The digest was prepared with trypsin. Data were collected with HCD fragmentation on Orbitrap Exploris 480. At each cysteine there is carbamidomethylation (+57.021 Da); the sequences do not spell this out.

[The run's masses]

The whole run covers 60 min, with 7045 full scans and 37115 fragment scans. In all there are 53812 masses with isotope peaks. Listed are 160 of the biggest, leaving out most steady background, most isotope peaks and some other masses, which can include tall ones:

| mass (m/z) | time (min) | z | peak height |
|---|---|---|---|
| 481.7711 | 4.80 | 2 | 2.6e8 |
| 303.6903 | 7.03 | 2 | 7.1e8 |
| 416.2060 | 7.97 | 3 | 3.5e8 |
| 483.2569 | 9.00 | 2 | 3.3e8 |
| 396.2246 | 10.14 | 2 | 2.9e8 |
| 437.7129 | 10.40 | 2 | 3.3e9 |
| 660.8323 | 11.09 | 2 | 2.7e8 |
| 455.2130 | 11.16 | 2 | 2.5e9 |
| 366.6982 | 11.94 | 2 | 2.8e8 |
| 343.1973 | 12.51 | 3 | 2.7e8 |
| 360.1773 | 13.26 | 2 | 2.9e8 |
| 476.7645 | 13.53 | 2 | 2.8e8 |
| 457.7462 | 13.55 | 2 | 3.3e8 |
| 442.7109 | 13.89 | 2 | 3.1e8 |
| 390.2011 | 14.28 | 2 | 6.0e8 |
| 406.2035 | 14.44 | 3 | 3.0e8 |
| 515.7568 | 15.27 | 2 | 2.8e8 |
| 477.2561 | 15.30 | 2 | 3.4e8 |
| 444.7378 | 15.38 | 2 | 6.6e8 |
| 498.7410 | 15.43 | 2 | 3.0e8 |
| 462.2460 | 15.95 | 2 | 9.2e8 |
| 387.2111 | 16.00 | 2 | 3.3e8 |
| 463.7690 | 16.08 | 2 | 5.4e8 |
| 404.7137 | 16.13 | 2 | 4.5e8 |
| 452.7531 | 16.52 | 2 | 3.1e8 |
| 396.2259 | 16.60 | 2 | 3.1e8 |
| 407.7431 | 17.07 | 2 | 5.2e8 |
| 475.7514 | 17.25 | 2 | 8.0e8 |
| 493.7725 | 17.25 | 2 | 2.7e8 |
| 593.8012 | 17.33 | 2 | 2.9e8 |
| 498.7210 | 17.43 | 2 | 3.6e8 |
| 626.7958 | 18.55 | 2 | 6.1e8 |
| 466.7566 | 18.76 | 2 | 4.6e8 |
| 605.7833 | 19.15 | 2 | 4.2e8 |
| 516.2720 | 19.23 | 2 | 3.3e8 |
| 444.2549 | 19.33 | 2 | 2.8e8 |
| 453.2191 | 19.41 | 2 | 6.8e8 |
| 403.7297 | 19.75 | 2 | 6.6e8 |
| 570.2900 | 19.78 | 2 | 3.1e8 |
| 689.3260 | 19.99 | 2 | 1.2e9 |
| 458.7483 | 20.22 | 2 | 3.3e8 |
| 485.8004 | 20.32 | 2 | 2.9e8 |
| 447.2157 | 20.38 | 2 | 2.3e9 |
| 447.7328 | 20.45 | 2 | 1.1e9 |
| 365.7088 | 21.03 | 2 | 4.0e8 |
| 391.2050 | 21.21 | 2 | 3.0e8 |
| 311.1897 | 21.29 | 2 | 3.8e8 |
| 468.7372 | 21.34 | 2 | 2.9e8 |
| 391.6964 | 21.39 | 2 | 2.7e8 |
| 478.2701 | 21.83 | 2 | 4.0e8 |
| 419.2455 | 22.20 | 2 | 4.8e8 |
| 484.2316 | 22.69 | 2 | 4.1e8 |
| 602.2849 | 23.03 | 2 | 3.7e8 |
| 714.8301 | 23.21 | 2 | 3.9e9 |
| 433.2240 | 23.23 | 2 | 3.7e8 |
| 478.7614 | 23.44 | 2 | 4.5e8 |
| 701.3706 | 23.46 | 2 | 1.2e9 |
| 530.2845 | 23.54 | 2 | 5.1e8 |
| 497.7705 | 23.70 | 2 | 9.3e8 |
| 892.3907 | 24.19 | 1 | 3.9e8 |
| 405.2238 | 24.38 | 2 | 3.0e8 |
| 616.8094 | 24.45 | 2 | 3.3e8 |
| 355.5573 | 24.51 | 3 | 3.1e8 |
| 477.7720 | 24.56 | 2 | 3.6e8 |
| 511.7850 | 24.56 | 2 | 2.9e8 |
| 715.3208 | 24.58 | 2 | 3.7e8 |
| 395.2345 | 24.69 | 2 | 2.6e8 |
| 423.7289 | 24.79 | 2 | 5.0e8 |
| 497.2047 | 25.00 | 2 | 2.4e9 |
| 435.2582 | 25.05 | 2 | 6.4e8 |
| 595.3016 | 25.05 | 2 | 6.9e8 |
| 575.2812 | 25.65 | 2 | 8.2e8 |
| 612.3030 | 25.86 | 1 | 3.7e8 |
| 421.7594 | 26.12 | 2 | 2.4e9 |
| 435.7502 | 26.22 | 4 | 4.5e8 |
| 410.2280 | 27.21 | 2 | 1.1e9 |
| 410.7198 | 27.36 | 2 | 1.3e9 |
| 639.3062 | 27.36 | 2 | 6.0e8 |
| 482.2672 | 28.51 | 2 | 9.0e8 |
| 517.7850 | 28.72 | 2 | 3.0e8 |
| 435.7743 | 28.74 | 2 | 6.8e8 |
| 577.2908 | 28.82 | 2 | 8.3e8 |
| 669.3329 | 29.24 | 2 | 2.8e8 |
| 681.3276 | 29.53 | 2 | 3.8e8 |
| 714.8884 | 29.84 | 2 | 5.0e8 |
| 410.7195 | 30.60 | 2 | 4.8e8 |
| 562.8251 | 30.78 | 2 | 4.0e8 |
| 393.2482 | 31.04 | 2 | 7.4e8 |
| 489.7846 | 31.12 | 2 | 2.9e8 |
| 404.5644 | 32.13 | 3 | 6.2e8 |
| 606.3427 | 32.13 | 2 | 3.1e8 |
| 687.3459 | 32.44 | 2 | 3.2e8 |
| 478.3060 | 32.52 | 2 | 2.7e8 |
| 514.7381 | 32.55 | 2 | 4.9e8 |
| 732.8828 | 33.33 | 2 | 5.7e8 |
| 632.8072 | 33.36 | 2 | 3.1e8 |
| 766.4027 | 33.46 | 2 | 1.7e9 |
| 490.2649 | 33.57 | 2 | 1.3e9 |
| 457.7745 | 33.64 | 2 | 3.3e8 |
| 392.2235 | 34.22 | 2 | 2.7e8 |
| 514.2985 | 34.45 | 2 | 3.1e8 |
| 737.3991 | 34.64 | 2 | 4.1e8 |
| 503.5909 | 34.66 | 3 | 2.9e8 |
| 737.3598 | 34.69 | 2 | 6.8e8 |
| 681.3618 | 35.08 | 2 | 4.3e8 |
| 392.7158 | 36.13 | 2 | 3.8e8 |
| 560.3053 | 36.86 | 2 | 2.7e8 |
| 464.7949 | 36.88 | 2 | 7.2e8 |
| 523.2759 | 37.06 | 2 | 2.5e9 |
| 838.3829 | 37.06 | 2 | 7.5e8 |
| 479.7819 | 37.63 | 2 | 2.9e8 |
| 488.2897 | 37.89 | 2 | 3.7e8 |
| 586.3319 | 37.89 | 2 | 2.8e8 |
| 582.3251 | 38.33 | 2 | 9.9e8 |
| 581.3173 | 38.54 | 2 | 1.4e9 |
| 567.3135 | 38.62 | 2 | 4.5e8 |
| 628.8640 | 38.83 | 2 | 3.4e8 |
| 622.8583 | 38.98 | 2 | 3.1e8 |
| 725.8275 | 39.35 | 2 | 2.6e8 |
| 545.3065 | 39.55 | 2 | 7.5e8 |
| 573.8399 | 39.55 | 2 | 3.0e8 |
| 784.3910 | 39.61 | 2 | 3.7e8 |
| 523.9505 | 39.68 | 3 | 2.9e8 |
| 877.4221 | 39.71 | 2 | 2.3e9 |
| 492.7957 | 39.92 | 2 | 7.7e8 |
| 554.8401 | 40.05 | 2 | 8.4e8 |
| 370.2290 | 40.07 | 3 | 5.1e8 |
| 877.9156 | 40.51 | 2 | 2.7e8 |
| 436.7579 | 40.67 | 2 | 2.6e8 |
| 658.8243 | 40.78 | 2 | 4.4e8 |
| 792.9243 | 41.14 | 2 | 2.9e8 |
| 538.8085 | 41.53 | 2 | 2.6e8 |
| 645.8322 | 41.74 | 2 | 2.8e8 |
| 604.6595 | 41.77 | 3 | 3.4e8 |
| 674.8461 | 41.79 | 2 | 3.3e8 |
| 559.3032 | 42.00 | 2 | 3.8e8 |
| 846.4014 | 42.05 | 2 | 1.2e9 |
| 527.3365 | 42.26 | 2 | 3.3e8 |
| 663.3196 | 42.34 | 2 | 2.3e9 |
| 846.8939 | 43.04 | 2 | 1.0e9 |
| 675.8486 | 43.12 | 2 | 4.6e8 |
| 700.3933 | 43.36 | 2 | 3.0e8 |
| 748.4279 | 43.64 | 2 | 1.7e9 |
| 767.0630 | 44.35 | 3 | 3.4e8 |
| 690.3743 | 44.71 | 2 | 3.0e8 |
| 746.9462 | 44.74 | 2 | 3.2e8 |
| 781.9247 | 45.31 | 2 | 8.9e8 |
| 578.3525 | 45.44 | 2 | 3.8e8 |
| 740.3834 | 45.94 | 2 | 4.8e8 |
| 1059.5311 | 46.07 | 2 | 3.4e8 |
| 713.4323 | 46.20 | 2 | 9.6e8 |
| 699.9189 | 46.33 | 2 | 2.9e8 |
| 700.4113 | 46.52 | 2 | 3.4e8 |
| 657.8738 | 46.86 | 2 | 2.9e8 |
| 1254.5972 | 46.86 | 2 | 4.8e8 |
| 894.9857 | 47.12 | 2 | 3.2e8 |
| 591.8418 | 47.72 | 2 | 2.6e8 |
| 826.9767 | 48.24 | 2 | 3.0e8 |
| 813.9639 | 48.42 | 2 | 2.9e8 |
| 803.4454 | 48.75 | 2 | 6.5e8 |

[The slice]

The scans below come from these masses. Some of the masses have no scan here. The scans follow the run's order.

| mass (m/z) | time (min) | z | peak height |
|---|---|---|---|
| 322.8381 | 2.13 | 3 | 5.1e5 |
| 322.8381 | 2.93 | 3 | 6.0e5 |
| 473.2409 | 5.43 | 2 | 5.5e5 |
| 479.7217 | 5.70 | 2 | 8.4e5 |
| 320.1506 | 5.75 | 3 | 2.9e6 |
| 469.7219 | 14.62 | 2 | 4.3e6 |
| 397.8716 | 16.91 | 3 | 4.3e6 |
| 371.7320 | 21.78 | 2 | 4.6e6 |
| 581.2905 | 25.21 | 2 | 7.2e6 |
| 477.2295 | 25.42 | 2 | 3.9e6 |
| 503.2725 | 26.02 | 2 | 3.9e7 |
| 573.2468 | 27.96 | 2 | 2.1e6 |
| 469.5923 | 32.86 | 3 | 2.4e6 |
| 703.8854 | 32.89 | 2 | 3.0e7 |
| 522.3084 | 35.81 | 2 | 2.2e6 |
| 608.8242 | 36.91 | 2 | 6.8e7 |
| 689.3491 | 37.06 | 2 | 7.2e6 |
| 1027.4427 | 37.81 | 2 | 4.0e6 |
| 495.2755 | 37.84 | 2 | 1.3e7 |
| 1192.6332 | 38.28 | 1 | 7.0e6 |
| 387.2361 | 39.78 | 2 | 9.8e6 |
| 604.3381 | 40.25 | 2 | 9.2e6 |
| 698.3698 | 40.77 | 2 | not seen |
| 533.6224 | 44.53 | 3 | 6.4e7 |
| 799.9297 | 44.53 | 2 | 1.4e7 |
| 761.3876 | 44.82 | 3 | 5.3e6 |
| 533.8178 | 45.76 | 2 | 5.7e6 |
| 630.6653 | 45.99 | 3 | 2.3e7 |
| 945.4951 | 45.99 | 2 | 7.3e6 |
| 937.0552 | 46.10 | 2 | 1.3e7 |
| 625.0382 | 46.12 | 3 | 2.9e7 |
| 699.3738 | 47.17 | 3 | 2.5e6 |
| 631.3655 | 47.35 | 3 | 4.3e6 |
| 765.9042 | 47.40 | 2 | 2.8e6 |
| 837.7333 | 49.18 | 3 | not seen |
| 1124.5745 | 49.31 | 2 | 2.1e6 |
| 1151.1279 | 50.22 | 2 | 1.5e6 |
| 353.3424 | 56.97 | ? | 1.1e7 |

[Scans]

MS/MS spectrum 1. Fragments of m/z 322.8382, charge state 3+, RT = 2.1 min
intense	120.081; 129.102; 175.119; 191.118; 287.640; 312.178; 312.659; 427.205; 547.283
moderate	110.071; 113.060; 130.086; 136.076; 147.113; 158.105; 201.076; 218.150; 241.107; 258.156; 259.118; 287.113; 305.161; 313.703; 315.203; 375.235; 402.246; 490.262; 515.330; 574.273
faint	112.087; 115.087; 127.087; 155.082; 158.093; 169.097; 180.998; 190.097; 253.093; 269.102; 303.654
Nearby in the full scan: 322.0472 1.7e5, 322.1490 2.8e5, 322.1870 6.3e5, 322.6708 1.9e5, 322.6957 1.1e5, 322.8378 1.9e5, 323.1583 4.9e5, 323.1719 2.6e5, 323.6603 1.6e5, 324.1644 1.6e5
Interpreted peaks:
110.071  immonium H
129.102  y1-H2O
130.086  y1-NH3
147.113  y1
158.105  y3++
218.150  y2
253.093  b2
315.203  y3
Leading candidate: HDKDGVPAK, confident, 98%

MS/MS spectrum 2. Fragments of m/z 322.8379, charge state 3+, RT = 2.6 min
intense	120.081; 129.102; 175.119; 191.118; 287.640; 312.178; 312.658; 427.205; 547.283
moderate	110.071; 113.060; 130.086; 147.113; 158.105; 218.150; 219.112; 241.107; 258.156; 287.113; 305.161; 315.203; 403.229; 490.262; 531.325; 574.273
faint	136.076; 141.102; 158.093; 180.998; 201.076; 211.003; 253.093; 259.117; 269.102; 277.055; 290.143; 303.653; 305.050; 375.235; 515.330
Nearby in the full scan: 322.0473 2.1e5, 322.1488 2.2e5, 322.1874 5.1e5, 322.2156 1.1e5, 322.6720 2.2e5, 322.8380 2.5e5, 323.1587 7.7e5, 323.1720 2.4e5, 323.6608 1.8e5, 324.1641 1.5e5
The same precursor as scan 1. Recurring here: scan 1's b2, y1, y2, y3 and y3++.
Interpreted peaks:
110.071  immonium H
129.102  y1-H2O
130.086  y1-NH3
147.113  y1
158.105  y3++
218.150  y2
253.093  b2
315.203  y3
Leading candidate: HDKDGVPAK, probable, 90%

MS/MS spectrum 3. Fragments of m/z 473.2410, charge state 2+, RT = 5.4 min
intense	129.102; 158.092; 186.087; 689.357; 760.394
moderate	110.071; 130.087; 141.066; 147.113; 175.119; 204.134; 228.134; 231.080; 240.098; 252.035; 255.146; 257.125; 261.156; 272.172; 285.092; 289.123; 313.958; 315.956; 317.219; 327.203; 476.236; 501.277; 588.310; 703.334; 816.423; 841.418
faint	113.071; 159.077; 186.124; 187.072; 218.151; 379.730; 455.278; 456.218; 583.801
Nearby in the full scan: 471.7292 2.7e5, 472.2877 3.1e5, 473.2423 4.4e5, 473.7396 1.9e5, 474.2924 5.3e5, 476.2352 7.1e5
Interpreted peaks:
158.092  a2
175.119  y1
186.087  b2
240.098  b3-NH3
255.146  y2-NH3
257.125  b3
272.172  y2
501.277  y4
588.310  y5
689.357  y6
760.394  y7
Leading candidate: NAATSQTPR, confident, 99%

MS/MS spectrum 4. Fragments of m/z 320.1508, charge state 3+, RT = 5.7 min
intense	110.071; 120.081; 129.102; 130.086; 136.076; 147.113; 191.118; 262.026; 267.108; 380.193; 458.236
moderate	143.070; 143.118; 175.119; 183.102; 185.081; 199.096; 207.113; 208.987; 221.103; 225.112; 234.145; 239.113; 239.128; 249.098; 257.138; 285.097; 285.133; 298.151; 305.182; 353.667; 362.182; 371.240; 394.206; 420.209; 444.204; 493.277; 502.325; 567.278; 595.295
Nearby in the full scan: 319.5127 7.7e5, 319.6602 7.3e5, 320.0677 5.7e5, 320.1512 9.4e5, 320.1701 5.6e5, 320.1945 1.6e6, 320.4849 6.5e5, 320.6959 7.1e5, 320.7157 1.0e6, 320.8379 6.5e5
Interpreted peaks:
110.071  immonium H
136.076  immonium Y
175.119  y1
207.113  a2
298.151  y5++
353.667  y6-H2O++
444.204  y7++
458.236  y4
595.295  y5
Leading candidate: AYEHPADR, confident, 99%

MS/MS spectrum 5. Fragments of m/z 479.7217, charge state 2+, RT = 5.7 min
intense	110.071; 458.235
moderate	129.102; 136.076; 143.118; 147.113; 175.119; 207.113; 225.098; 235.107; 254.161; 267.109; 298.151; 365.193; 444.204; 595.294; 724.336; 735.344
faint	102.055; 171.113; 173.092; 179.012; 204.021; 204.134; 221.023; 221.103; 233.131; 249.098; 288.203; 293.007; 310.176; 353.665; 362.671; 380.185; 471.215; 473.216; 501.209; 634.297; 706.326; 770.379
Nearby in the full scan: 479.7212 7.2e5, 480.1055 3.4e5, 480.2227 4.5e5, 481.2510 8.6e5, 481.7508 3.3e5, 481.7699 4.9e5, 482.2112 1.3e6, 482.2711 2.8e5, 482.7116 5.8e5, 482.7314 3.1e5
Same neutral mass as scan 4, at another charge and at about the same time. The peaks in common include that scan's y1, y4, y5, y5++ and y7++.
Interpreted peaks:
102.055  immonium E
110.071  immonium H
136.076  immonium Y
175.119  y1
207.113  a2
235.107  b2
249.098  EH-H2O internal
267.109  EH internal
298.151  y5++
353.665  y6-H2O++
362.671  y6++
444.204  y7++
458.235  y4
473.216  a4
501.209  b4
595.294  y5
706.326  y6-H2O
724.336  y6
Leading candidate: AYEHPADR, confident, 99%

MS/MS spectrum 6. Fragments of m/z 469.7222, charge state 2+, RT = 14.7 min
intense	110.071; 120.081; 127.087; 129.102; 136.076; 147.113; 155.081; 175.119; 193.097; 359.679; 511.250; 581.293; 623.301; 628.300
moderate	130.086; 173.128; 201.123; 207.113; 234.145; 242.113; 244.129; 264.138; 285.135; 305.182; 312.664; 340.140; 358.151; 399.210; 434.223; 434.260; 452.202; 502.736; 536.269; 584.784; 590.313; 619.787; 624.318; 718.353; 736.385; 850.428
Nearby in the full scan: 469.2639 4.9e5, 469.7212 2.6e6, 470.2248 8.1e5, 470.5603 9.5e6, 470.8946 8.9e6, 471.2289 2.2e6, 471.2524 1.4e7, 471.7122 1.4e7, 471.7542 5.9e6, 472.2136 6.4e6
Interpreted peaks:
129.102  y1-H2O
130.086  y1-NH3
147.113  y1
155.081  b2-H2O
201.123  y2-NH3
242.113  b3-H2O
244.129  y5-H2O++
305.182  y3
434.223  y4
Leading candidate: TASSSAESAK, likely, 70%
Probably co-isolated: GPSFGNNISHSHR, 3+, precursor 470.56. Ions: y1 175.119, y3 399.210, y4 536.269, y5 623.301, y6 736.385, y7 850.428

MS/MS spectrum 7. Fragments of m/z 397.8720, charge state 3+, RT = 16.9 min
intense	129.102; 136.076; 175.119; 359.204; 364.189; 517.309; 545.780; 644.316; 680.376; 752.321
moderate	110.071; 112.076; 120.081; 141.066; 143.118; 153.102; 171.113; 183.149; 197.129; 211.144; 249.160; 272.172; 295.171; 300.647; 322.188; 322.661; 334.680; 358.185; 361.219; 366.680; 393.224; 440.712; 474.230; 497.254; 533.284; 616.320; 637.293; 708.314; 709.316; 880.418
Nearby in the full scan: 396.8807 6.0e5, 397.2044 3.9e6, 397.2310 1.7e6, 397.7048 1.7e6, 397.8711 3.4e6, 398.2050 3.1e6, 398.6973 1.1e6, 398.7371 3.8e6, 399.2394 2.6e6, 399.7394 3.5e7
Interpreted peaks:
136.076  immonium Y
171.113  a2
175.119  y1
272.172  y2
359.204  y3
364.189  y9+++
440.712  y7++
474.230  y4
497.254  y8++
545.780  y9++
637.293  y5
752.321  y6
880.418  y7
Leading candidate: TPLKDYDSPR, confident, 99%

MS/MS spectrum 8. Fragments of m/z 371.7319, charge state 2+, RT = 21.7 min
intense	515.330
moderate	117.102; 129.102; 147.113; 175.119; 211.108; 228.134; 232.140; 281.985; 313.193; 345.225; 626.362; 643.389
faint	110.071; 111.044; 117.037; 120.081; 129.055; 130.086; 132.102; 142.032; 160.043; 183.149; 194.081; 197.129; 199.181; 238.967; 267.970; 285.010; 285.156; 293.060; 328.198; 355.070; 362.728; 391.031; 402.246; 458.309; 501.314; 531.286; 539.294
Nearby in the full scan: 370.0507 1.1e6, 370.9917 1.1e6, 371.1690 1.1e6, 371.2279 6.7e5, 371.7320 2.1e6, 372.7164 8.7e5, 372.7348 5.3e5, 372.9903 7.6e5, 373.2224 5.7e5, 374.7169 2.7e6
Interpreted peaks:
175.119  y1
211.108  b2-NH3
228.134  b2
232.140  y2
285.156  b3
328.198  y3-NH3
345.225  y3
362.728  p-H2O++
458.309  y4
515.330  y5
626.362  y6-NH3
643.389  y6
Leading candidate: VQGLLGR, confident, 99%

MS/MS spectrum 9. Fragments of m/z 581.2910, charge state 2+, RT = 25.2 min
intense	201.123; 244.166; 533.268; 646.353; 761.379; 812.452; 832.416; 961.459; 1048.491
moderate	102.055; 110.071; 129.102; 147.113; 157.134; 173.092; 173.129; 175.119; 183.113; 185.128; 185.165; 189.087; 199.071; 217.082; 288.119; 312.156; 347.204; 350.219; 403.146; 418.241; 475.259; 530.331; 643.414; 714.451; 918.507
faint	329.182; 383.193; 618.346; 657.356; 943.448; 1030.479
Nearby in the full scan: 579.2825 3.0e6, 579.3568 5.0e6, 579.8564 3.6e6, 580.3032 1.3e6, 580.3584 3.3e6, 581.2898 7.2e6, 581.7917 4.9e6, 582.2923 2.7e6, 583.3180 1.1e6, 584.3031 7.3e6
Interpreted peaks:
102.055  immonium E
173.092  AT internal
173.129  a2
175.119  y1
183.113  b2-H2O
189.087  SE-CO internal
199.071  SE-H2O internal
201.123  b2
217.082  SE internal
288.119  SEA internal
312.156  b3-H2O
347.204  y3
383.193  b4-H2O
403.146  SEAD internal
418.241  y4
533.268  y5
646.353  y6
761.379  y7
832.416  y8
943.448  y9-H2O
961.459  y9
1030.479  y10-H2O
1048.491  y10
Leading candidate: LSEADIDATAR, confident, 99%

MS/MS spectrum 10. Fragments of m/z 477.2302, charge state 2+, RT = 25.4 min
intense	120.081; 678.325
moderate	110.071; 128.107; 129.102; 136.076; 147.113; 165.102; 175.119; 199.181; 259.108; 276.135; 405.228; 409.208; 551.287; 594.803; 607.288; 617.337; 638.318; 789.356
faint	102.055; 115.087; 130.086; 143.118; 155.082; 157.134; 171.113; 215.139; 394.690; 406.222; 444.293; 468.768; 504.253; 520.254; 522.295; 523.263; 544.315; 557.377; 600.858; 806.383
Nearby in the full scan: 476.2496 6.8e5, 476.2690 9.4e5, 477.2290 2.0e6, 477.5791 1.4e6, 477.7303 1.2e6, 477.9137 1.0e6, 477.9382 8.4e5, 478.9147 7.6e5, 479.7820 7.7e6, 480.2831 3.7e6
Interpreted peaks:
120.081  immonium F
175.119  y1
259.108  b2-NH3
276.135  b2
394.690  y7-H2O++
405.228  y3
520.254  y4
607.288  y5
678.325  y6
789.356  y7-NH3
806.383  y7
Leading candidate: FQASDMVR, confident, 99%

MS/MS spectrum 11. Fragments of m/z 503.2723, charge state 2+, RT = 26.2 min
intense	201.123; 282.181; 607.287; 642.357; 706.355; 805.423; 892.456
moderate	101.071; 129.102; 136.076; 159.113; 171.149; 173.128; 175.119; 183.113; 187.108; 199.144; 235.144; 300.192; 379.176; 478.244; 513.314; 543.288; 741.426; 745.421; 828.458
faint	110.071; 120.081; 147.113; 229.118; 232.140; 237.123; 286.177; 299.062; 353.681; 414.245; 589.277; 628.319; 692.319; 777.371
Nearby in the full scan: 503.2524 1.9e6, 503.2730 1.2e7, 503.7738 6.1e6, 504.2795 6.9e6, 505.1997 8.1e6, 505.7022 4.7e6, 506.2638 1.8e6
Interpreted peaks:
159.113  SV-CO internal
171.149  VV-CO internal
173.128  a2
175.119  y1
183.113  b2-H2O
187.108  SV internal
199.144  VV internal
201.123  b2
229.118  VE internal
232.140  y2
282.181  b3-H2O
286.177  SVV internal
300.192  b3
353.681  y6++
379.176  y3
414.245  y4-CH4SO
478.244  y4
543.288  y5-CH4SO
589.277  y5-H2O
607.287  y5
642.357  y6-CH4SO
706.355  y6
741.426  y7-CH4SO
805.423  y7
828.458  y8-CH4SO
892.456  y8
Leading candidate: ISVVEVM(+15.99)GR, confident, 99%

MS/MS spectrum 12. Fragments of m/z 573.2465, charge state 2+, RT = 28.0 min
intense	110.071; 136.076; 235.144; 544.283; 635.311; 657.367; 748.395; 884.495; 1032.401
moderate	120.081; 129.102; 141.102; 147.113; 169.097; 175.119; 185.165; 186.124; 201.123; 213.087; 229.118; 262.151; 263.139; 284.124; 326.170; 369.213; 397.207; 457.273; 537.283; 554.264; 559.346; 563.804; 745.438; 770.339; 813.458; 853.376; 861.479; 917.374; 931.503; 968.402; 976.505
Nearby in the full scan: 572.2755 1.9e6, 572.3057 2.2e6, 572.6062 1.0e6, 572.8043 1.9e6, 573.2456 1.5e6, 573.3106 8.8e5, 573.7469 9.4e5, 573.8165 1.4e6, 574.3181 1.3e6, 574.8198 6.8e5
Interpreted peaks:
120.081  immonium F
129.102  y1-H2O
147.113  y1
201.123  a2
229.118  b2
554.264  y4
770.339  y6
853.376  y7-CH4SO
917.374  y7
968.402  y8-CH4SO
1032.401  y8
Leading candidate: IDM(+15.99)SEFMEK, confident, 99%
Probably co-isolated: YVAGVLGPTNR, 2+, precursor 573.82. Ions: y1 175.119, b2 263.139, y5 544.283, y6 657.367, y8 813.458, y9 884.495

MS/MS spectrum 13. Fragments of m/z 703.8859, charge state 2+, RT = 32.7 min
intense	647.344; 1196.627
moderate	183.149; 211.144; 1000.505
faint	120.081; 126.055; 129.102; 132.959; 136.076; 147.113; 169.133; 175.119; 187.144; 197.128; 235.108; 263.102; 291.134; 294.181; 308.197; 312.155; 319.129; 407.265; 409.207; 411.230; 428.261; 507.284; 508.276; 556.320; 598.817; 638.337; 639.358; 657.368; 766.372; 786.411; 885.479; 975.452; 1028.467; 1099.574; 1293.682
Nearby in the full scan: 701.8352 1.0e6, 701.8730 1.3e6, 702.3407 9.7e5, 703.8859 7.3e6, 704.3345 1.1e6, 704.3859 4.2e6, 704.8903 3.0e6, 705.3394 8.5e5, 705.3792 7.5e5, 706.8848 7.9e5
Interpreted peaks:
169.133  PV-CO internal
175.119  y1
183.149  a2
197.128  PV internal
211.144  b2
294.181  PPV internal
308.197  b3
312.155  PVD internal
407.265  b4
409.207  PPVD internal
411.230  y4-NH3
428.261  y4
508.276  PPVDV internal
556.320  y5
598.817  y11++
638.337  y12-H2O++
639.358  y6-H2O
647.344  y12++
657.368  y6
786.411  y7
885.479  y8
1000.505  y9
1099.574  y10
1196.627  y11
1293.682  y12
Leading candidate: LPPVDVETQPGVR, confident, 99%

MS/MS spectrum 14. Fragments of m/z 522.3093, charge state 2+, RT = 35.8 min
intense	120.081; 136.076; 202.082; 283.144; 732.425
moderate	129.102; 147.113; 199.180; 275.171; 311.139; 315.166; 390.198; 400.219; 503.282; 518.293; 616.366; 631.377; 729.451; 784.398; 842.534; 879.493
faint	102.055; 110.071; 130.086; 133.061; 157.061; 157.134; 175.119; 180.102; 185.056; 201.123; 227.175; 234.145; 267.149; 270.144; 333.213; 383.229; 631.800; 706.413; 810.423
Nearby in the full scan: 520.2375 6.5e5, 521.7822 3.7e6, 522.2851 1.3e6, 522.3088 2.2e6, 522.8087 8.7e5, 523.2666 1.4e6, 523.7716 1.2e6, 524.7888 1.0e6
Interpreted peaks:
129.102  y1-H2O
130.086  y1-NH3
147.113  y1
185.056  b2-NH3
201.123  y2-NH3
202.082  b2
275.171  y3
315.166  b3
390.198  y4
503.282  y5
616.366  y6
729.451  y7
842.534  y8
879.493  b9-H2O
Leading candidate: SNILIIN(+0.98)GAK, confident, 99%

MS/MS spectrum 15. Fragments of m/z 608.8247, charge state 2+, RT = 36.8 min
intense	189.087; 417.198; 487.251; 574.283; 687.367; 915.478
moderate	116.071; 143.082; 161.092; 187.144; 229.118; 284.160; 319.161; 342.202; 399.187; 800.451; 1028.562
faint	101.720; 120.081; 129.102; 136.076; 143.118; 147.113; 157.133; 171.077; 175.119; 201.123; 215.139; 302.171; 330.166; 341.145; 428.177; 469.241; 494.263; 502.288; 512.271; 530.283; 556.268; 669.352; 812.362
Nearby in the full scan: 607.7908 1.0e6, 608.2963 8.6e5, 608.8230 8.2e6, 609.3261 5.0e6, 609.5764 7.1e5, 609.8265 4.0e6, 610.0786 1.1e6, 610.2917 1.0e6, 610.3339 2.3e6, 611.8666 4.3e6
Interpreted peaks:
129.102  y1-H2O
147.113  y1
161.092  a2
171.077  b2-H2O
187.144  TI-CO internal
189.087  b2
201.123  LS internal
215.139  TI internal
229.118  ID internal
284.160  b3-H2O
302.171  b3
319.161  y3
330.166  TID internal
341.145  PAGD internal
342.202  IDI internal
399.187  b4-H2O
417.198  b4
469.241  y5-H2O
487.251  y5
502.288  a5
512.271  b5-H2O
530.283  b5
556.268  y6-H2O
574.283  y6
669.352  y7-H2O
687.367  y7
800.451  y8
915.478  y9
1028.562  y10
Leading candidate: STIDILSPAGDK, confident, 99%

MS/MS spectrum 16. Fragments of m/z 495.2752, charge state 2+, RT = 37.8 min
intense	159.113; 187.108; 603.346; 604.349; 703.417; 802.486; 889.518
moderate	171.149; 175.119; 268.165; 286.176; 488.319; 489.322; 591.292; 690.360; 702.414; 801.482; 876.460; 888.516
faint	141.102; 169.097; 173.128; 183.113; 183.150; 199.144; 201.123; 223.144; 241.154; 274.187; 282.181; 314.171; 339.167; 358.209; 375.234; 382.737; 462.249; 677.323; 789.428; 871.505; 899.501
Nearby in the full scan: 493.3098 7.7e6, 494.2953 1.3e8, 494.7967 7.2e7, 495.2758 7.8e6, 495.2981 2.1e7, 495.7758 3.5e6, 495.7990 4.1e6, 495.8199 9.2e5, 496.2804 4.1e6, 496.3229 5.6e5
Against scan 11, the neutral mass is about 15.99 Da lighter. The peaks in common include scan 11's b2 and y1. Shifted by that mass: that scan's y4 to 462.249, y5 to 591.292, y6 to 690.360, y7 to 789.428, y8 to 876.460.
Interpreted peaks:
173.128  a2
175.119  y1
183.113  b2-H2O
201.123  b2
282.181  b3-H2O
462.249  y4
591.292  y5
690.360  y6
789.428  y7
876.460  y8
Leading candidate: ISVVEVMGR, probable, 90%

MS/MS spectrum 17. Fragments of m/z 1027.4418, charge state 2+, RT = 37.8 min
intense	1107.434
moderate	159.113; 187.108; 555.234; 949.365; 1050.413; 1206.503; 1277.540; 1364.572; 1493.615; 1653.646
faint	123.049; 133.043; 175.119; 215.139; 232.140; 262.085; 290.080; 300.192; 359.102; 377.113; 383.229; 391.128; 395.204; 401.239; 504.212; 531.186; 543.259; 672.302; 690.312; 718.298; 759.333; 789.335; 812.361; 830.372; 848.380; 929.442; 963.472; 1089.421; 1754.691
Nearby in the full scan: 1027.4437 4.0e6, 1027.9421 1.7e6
Interpreted peaks:
133.043  immonium C(cam)
159.113  a2
175.119  y1
187.108  b2
215.139  LT internal
232.140  y2
262.085  TC internal
290.080  CE internal
300.192  b3
359.102  CES-H2O internal
377.113  CES internal
383.229  b4-H2O
391.128  TCE internal
395.204  y3
401.239  b4
504.212  LTCE internal
543.259  b5-H2O
555.234  y4
672.302  b6-H2O
690.312  b6
718.298  y5
759.333  b7-H2O
789.335  y6
830.372  b8-H2O
848.380  b8
929.442  b9-H2O
949.365  y7
1050.413  y8
1089.421  y9-H2O
1107.434  y9
1206.503  y10
1277.540  y11
1364.572  y12
1493.615  y13
1653.646  y14
1754.691  y15
Leading candidate: SVLTCESAVGTCAYCYGR, confident, 99%

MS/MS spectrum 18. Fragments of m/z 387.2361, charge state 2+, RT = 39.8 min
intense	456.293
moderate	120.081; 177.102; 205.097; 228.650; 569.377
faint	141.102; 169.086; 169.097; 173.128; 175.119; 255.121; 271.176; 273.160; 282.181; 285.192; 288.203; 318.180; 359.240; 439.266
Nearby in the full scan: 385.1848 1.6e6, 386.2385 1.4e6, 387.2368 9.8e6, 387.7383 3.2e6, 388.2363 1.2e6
Interpreted peaks:
120.081  immonium F
141.102  PA-CO internal
169.097  PA internal
175.119  y1
177.102  a2
205.097  b2
228.650  y4++
271.176  y2-NH3
282.181  LPA internal
285.192  y5++
288.203  y2
318.180  b3
359.240  y3
439.266  y4-NH3
456.293  y4
569.377  y5
Leading candidate: GFLPAIR, confident, 99%

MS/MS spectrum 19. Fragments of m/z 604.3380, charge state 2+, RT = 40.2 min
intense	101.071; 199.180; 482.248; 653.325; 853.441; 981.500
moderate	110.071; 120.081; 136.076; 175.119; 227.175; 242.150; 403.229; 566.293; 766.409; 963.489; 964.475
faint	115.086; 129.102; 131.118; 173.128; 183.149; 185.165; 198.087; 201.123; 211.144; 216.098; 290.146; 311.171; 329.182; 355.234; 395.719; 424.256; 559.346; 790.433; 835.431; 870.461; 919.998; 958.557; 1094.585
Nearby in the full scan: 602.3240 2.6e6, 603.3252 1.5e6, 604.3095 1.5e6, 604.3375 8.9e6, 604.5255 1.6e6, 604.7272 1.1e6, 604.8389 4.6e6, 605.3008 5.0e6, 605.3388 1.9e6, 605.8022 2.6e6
Interpreted peaks:
101.071  immonium Q
136.076  immonium Y
173.128  SL-CO internal
175.119  y1
198.087  QS-H2O internal
199.180  a2
201.123  SL internal
216.098  QS internal
227.175  b2
242.150  LQ internal
290.146  y2
311.171  LQS-H2O internal
329.182  LQS internal
355.234  b3
403.229  y3
424.256  b4-H2O
482.248  y8-H2O++
566.293  y4
653.325  y5
766.409  y6
835.431  y7-H2O
853.441  y7
963.489  y8-H2O
964.475  y8-NH3
981.500  y8
1094.585  y9
Leading candidate: LLQSLSYIDR, confident, 99%

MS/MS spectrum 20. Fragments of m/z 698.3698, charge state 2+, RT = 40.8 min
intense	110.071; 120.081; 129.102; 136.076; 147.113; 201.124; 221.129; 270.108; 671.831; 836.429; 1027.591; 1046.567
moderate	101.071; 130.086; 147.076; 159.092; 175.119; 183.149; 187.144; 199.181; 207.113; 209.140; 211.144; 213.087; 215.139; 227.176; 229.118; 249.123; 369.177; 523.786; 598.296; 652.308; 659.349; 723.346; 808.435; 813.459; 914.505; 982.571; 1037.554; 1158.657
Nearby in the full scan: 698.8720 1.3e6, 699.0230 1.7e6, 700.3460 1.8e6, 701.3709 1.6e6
Interpreted peaks:
120.081  immonium F
175.119  y1
221.129  a2
249.123  b2
523.786  y10++
652.308  y6
659.349  y7-CH4SO
723.346  y7
836.429  y8
982.571  y10-CH4SO
1046.567  y10
Leading candidate: TFTPIIAGVSSM(+15.99)R, confident, 99%

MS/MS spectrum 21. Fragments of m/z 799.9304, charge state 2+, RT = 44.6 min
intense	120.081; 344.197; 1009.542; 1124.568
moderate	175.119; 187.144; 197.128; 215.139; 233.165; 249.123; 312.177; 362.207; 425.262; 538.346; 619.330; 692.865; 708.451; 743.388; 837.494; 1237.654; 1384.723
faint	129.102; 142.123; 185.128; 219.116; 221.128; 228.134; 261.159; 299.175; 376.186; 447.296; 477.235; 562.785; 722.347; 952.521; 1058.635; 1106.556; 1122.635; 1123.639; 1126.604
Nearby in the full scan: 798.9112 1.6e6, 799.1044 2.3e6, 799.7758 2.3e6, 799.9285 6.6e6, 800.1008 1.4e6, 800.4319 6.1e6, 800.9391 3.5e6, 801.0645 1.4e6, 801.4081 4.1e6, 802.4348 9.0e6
Interpreted peaks:
120.081  immonium F
175.119  y1
187.144  a2
197.128  b2-H2O
215.139  b2
221.128  TF-CO internal
233.165  FI-CO internal
249.123  TF internal
261.159  FI internal
312.177  y2
344.197  b3-H2O
362.207  b3
376.186  FID internal
425.262  y3
477.235  TFID internal
538.346  y4
562.785  y10++
619.330  y11++
692.865  y12++
708.451  y6
743.388  y13++
837.494  y7
952.521  y8
1009.542  y9
1106.556  y10-H2O
1124.568  y10
1237.654  y11
1384.723  y12
Leading candidate: ITFIDGDEGILLHR, confident, 99%

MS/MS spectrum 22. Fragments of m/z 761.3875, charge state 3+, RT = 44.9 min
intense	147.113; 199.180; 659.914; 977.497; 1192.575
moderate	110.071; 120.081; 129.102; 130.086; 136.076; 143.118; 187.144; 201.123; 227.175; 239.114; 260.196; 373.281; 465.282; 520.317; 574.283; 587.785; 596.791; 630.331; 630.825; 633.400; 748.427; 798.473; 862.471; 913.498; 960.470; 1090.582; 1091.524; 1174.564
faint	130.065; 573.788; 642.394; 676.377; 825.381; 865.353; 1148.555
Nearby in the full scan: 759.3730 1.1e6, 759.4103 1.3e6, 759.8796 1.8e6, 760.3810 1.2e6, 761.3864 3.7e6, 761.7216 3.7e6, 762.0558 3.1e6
Interpreted peaks: none
Leading candidate: no peptide assigned

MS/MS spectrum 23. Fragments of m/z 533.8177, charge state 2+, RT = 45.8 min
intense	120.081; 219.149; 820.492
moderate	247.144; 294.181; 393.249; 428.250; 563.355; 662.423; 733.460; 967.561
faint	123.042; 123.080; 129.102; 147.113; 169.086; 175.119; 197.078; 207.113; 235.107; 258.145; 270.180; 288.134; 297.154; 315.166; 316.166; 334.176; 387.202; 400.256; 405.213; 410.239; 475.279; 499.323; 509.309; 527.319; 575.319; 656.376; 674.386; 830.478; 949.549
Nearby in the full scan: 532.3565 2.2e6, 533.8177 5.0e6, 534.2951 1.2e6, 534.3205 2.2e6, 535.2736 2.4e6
Interpreted peaks:
120.081  immonium F
129.102  y1-H2O
147.113  y1
207.113  FS-CO internal
219.149  a2
235.107  FS internal
247.144  b2
258.145  SAV internal
270.180  VGI internal
294.181  y2
315.166  SAVG internal
316.166  b3-H2O
334.176  b3
387.202  b4-H2O
393.249  y3
405.213  b4
475.279  y9-H2O++
563.355  y5
656.376  b7-H2O
662.423  y6
674.386  b7
733.460  y7
820.492  y8
949.549  y9-H2O
967.561  y9
Leading candidate: VFSAVGIVFK, confident, 99%

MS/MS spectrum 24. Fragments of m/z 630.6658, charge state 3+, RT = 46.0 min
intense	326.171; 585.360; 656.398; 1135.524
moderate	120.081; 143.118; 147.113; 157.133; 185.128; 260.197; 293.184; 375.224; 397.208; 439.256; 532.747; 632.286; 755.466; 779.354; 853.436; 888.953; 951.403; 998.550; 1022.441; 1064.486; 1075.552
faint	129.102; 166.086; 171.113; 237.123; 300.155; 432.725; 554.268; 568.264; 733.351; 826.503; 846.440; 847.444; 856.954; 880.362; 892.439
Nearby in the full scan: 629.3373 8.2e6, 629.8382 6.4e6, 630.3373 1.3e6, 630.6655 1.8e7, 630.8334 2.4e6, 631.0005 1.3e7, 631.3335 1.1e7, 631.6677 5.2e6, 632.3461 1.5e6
Interpreted peaks:
120.081  immonium F
129.102  y1-H2O
143.118  LG-CO internal
147.113  y1
157.133  a2
171.113  LG internal
185.128  b2
260.197  y2
293.184  y5++
326.171  PLD internal
375.224  y3
397.208  APLD internal
439.256  PLDL internal
532.747  b9++
568.264  b10++
585.360  y5
632.286  b5
656.398  y6
755.466  y7
779.354  b6
826.503  y8
853.436  y15++
856.954  y16-CH4SO++
888.953  y16++
892.439  b7
998.550  y10
1064.486  b9
1135.524  b10
Leading candidate: IAM(+15.99)YHFLGDAVAPLDLK, confident, 99%

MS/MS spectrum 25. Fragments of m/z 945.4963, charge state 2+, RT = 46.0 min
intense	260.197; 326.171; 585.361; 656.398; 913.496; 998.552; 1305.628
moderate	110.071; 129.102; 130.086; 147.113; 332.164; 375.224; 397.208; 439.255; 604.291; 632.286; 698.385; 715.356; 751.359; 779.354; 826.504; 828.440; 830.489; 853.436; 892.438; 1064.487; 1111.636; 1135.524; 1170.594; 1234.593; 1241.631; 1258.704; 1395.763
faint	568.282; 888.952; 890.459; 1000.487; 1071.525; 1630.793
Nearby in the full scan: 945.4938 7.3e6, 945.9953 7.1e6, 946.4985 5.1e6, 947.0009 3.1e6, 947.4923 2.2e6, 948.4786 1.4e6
The same neutral mass as scan 24, in a different charge state and at about the same time. Recurring here: that scan's y2, y3, y5, y6, y8, y10, y15++ and y16++.
Interpreted peaks:
110.071  immonium H
129.102  y1-H2O
130.086  y1-NH3
147.113  y1
260.197  y2
326.171  PLD internal
332.164  b3
375.224  y3
397.208  APLD internal
439.255  PLDL internal
585.361  y5
604.291  a5
632.286  b5
656.398  y6
698.385  y13++
715.356  b6-CH4SO
751.359  a6
779.354  b6
826.504  y8
828.440  b7-CH4SO
853.436  y15++
888.952  y16++
892.438  b7
913.496  p-CH4SO++
998.552  y10
1000.487  b9-CH4SO
1064.487  b9
1071.525  b10-CH4SO
1111.636  y11
1135.524  b10
1170.594  b11-CH4SO
1234.593  b11
1241.631  b12-CH4SO
1258.704  y12
1305.628  b12
1395.763  y13
1630.793  b15
Leading candidate: IAM(+15.99)YHFLGDAVAPLDLK, confident, 99%

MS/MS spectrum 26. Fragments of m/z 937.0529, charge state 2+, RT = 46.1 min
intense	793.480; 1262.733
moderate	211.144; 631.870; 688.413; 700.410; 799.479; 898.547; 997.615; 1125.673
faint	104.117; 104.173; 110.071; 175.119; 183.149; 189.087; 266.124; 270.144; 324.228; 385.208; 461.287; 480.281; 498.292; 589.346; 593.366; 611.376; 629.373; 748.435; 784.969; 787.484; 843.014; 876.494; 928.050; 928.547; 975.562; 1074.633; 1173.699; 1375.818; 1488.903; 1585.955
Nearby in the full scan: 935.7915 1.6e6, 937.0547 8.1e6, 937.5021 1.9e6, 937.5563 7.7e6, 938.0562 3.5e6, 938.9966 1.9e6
Interpreted peaks:
110.071  immonium H
175.119  y1
183.149  PL-CO internal
189.087  b2
211.144  PL internal
266.124  HQ internal
270.144  b3-H2O
324.228  PLI internal
385.208  b4
461.287  PLIH internal
480.281  b5-H2O
498.292  b5
589.346  PLIHQ internal
593.366  b6-H2O
611.376  b6
629.373  y6
631.870  y12++
688.413  y13++
700.410  y7
748.435  b7
784.969  y15-NH3++
793.480  y15++
799.479  y8
843.014  y16++
876.494  b8
898.547  y9
928.050  p-H2O++
928.547  p-NH3++
975.562  b9
997.615  y10
1074.633  b10
1125.673  y11
1173.699  b11
1262.733  y12
1375.818  y13
1488.903  y14
1585.955  y15
Leading candidate: TSVPLIHQVVVAQLAAAR, confident, 99%

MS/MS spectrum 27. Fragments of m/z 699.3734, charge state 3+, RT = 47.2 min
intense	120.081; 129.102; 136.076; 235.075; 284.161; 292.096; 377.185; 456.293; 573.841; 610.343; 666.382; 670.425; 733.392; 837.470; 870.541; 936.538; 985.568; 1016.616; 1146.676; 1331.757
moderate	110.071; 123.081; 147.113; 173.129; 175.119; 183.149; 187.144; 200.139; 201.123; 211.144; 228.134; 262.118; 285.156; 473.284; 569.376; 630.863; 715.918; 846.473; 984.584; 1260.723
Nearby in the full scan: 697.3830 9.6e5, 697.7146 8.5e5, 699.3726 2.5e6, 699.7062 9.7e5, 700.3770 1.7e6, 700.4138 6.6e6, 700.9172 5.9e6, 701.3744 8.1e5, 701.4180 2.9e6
Interpreted peaks:
110.071  immonium H
120.081  immonium F
175.119  y1
183.149  PL-CO internal
200.139  IN-CO internal
211.144  PL internal
228.134  IN internal
235.075  b2
262.118  NF internal
285.156  GIN internal
292.096  b3
473.284  y4
573.841  y10++
610.343  y5
630.863  y11++
666.382  y12++
715.918  y13++
837.470  y7
846.473  y15++
936.538  y8
1146.676  y10
1260.723  y11
1331.757  y12
Leading candidate: M(+15.99)SGINFVANPLVNIHLQGR, confident, 99%

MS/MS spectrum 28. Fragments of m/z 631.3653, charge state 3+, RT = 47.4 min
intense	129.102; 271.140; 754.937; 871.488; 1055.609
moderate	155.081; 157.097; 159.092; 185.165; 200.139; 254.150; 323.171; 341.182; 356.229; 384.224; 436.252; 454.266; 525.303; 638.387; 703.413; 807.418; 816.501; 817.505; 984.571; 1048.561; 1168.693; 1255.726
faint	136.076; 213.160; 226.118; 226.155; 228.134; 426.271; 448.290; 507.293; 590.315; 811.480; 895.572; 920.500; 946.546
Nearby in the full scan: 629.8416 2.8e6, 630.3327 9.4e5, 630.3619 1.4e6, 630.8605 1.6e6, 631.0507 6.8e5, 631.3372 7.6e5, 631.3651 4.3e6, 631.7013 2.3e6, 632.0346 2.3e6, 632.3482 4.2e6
Interpreted peaks:
129.102  a2
155.081  PG internal
157.097  b2
200.139  NL-CO internal
228.134  NL internal
254.150  PGV internal
271.140  b3
341.182  PGVS internal
356.229  a4
384.224  b4
436.252  y8++
454.266  PGVSI internal
525.303  PGVSIA internal
590.315  y5
754.937  y15++
811.480  y16++
871.488  y8
946.546  p++
984.571  y9
1055.609  y10
1168.693  y11
1255.726  y12
Leading candidate: GVNLPGVSIALPALAEKDK, confident, 99%

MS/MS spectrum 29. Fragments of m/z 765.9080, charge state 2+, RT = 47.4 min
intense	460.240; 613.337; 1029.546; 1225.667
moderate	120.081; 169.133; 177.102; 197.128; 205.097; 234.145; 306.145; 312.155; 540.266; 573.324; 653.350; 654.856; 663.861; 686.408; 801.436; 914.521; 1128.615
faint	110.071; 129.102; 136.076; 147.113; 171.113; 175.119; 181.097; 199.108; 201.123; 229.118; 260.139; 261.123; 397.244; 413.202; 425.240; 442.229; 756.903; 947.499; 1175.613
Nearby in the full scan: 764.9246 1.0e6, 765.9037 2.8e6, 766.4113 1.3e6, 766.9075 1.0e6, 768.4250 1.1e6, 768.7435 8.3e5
Interpreted peaks:
120.081  immonium F
129.102  y1-H2O
147.113  y1
169.133  PV-CO internal
171.113  TP-CO internal
177.102  a2
181.097  TP-H2O internal
197.128  PV internal
199.108  TP internal
201.123  DI-CO internal
205.097  b2
229.118  DI internal
234.145  y2
306.145  b3
312.155  PVD internal
413.202  TPVD internal
425.240  PVDI internal
442.229  y4-H2O
460.240  y4
540.266  PVDID internal
573.324  y5
613.337  y11++
653.350  PVDIDL internal
654.856  y12-H2O++
663.861  y12++
686.408  y6
756.903  p-H2O++
801.436  y7
914.521  y8
1029.546  y9
1128.615  y10
1225.667  y11
Leading candidate: GFTPVDIDLLPESK, confident, 99%

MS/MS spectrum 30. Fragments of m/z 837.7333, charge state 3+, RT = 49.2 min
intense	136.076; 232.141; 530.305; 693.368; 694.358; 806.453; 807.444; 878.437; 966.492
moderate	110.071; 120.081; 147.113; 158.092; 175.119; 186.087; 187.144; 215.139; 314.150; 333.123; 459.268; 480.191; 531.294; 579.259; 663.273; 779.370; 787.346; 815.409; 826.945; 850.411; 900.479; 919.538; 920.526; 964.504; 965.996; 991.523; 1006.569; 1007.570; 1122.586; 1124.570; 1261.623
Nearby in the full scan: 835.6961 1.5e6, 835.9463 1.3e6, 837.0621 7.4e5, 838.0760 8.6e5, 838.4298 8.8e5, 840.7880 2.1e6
Interpreted peaks: none
Leading candidate: unknown

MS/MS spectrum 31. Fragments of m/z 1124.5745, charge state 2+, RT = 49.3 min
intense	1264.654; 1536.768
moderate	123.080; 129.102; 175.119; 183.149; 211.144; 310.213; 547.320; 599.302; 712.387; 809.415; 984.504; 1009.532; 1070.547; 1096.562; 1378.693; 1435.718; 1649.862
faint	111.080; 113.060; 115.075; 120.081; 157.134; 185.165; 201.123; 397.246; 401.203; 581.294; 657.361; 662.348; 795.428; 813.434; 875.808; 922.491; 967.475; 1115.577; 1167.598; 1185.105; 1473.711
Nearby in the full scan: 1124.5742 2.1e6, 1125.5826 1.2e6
Interpreted peaks:
120.081  immonium F
175.119  y1
183.149  a2
201.123  SI internal
211.144  b2
310.213  b3
397.246  b4
547.320  y5
581.294  b6-H2O
599.302  b6
662.348  y6
712.387  b7
795.428  b8-H2O
809.415  y7
813.434  b8
922.491  y8
967.475  b10-NH3
984.504  b10
1009.532  y9
1096.562  y10
1115.577  p-H2O++
1167.598  y11
1264.654  y12
1378.693  y13
1435.718  y14
1536.768  y15
1649.862  y16
Leading candidate: PLVSSDITGNPASSIFDSALTR, confident, 99%

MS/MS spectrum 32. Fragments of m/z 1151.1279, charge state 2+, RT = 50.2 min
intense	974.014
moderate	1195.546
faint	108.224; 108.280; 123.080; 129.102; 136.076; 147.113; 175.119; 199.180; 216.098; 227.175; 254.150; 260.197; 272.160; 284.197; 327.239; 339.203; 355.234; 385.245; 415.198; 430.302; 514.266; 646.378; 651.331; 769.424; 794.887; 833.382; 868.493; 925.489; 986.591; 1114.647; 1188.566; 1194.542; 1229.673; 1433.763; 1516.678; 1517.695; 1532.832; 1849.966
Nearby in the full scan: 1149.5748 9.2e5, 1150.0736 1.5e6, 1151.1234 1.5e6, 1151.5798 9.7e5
Interpreted peaks:
129.102  y1-H2O
136.076  immonium Y
147.113  y1
199.180  a2
227.175  b2
260.197  y2
284.197  b3
327.239  a4
339.203  IGAP internal
355.234  b4
385.245  GLLT internal
415.198  PPGY internal
430.302  y4
514.266  PPGYV internal
646.378  y6
769.424  b8
868.493  b9
925.489  y18++
974.014  y19++
986.591  y10
1114.647  y11
1229.673  y12
1433.763  y14
1532.832  y15
1849.966  y18
Leading candidate: LIGAPPGYVGFDQGGLLTDAVIK, confident, 99%

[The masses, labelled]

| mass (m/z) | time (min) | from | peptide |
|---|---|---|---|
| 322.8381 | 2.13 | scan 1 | HDKDGVPAK |
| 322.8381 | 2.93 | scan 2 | HDKDGVPAK |
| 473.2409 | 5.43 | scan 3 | NAATSQTPR |
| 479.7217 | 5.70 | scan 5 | AYEHPADR |
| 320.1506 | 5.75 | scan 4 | AYEHPADR |
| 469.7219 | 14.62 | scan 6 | TASSSAESAK (uncertain) |
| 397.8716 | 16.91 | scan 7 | TPLKDYDSPR |
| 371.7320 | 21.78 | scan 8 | VQGLLGR |
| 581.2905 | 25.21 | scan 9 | LSEADIDATAR |
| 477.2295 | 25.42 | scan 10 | FQASDMVR |
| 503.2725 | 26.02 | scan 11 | ISVVEVM(+15.99)GR |
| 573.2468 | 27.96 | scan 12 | IDM(+15.99)SEFMEK |
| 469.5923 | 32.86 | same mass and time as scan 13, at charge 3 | LPPVDVETQPGVR |
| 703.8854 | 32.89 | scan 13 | LPPVDVETQPGVR |
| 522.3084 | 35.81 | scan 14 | SNILIIN(+0.98)GAK |
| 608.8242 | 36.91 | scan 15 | STIDILSPAGDK |
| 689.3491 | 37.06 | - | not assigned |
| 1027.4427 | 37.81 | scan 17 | SVLTCESAVGTCAYCYGR |
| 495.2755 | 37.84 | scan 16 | ISVVEVMGR |
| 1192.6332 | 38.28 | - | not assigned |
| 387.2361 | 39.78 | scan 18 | GFLPAIR |
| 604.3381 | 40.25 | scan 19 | LLQSLSYIDR |
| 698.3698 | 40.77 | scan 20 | TFTPIIAGVSSM(+15.99)R |
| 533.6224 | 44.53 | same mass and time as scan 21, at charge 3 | ITFIDGDEGILLHR |
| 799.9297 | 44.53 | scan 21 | ITFIDGDEGILLHR |
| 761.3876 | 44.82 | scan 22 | not assigned |
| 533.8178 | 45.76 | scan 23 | VFSAVGIVFK |
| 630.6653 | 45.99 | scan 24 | IAM(+15.99)YHFLGDAVAPLDLK |
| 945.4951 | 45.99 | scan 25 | IAM(+15.99)YHFLGDAVAPLDLK |
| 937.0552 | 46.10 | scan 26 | TSVPLIHQVVVAQLAAAR |
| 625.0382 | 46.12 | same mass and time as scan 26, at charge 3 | TSVPLIHQVVVAQLAAAR |
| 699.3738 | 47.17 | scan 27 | M(+15.99)SGINFVANPLVNIHLQGR |
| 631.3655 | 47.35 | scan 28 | GVNLPGVSIALPALAEKDK |
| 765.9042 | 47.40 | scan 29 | GFTPVDIDLLPESK |
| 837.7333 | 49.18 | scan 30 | not assigned |
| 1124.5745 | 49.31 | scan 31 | PLVSSDITGNPASSIFDSALTR |
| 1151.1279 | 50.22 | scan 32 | LIGAPPGYVGFDQGGLLTDAVIK |
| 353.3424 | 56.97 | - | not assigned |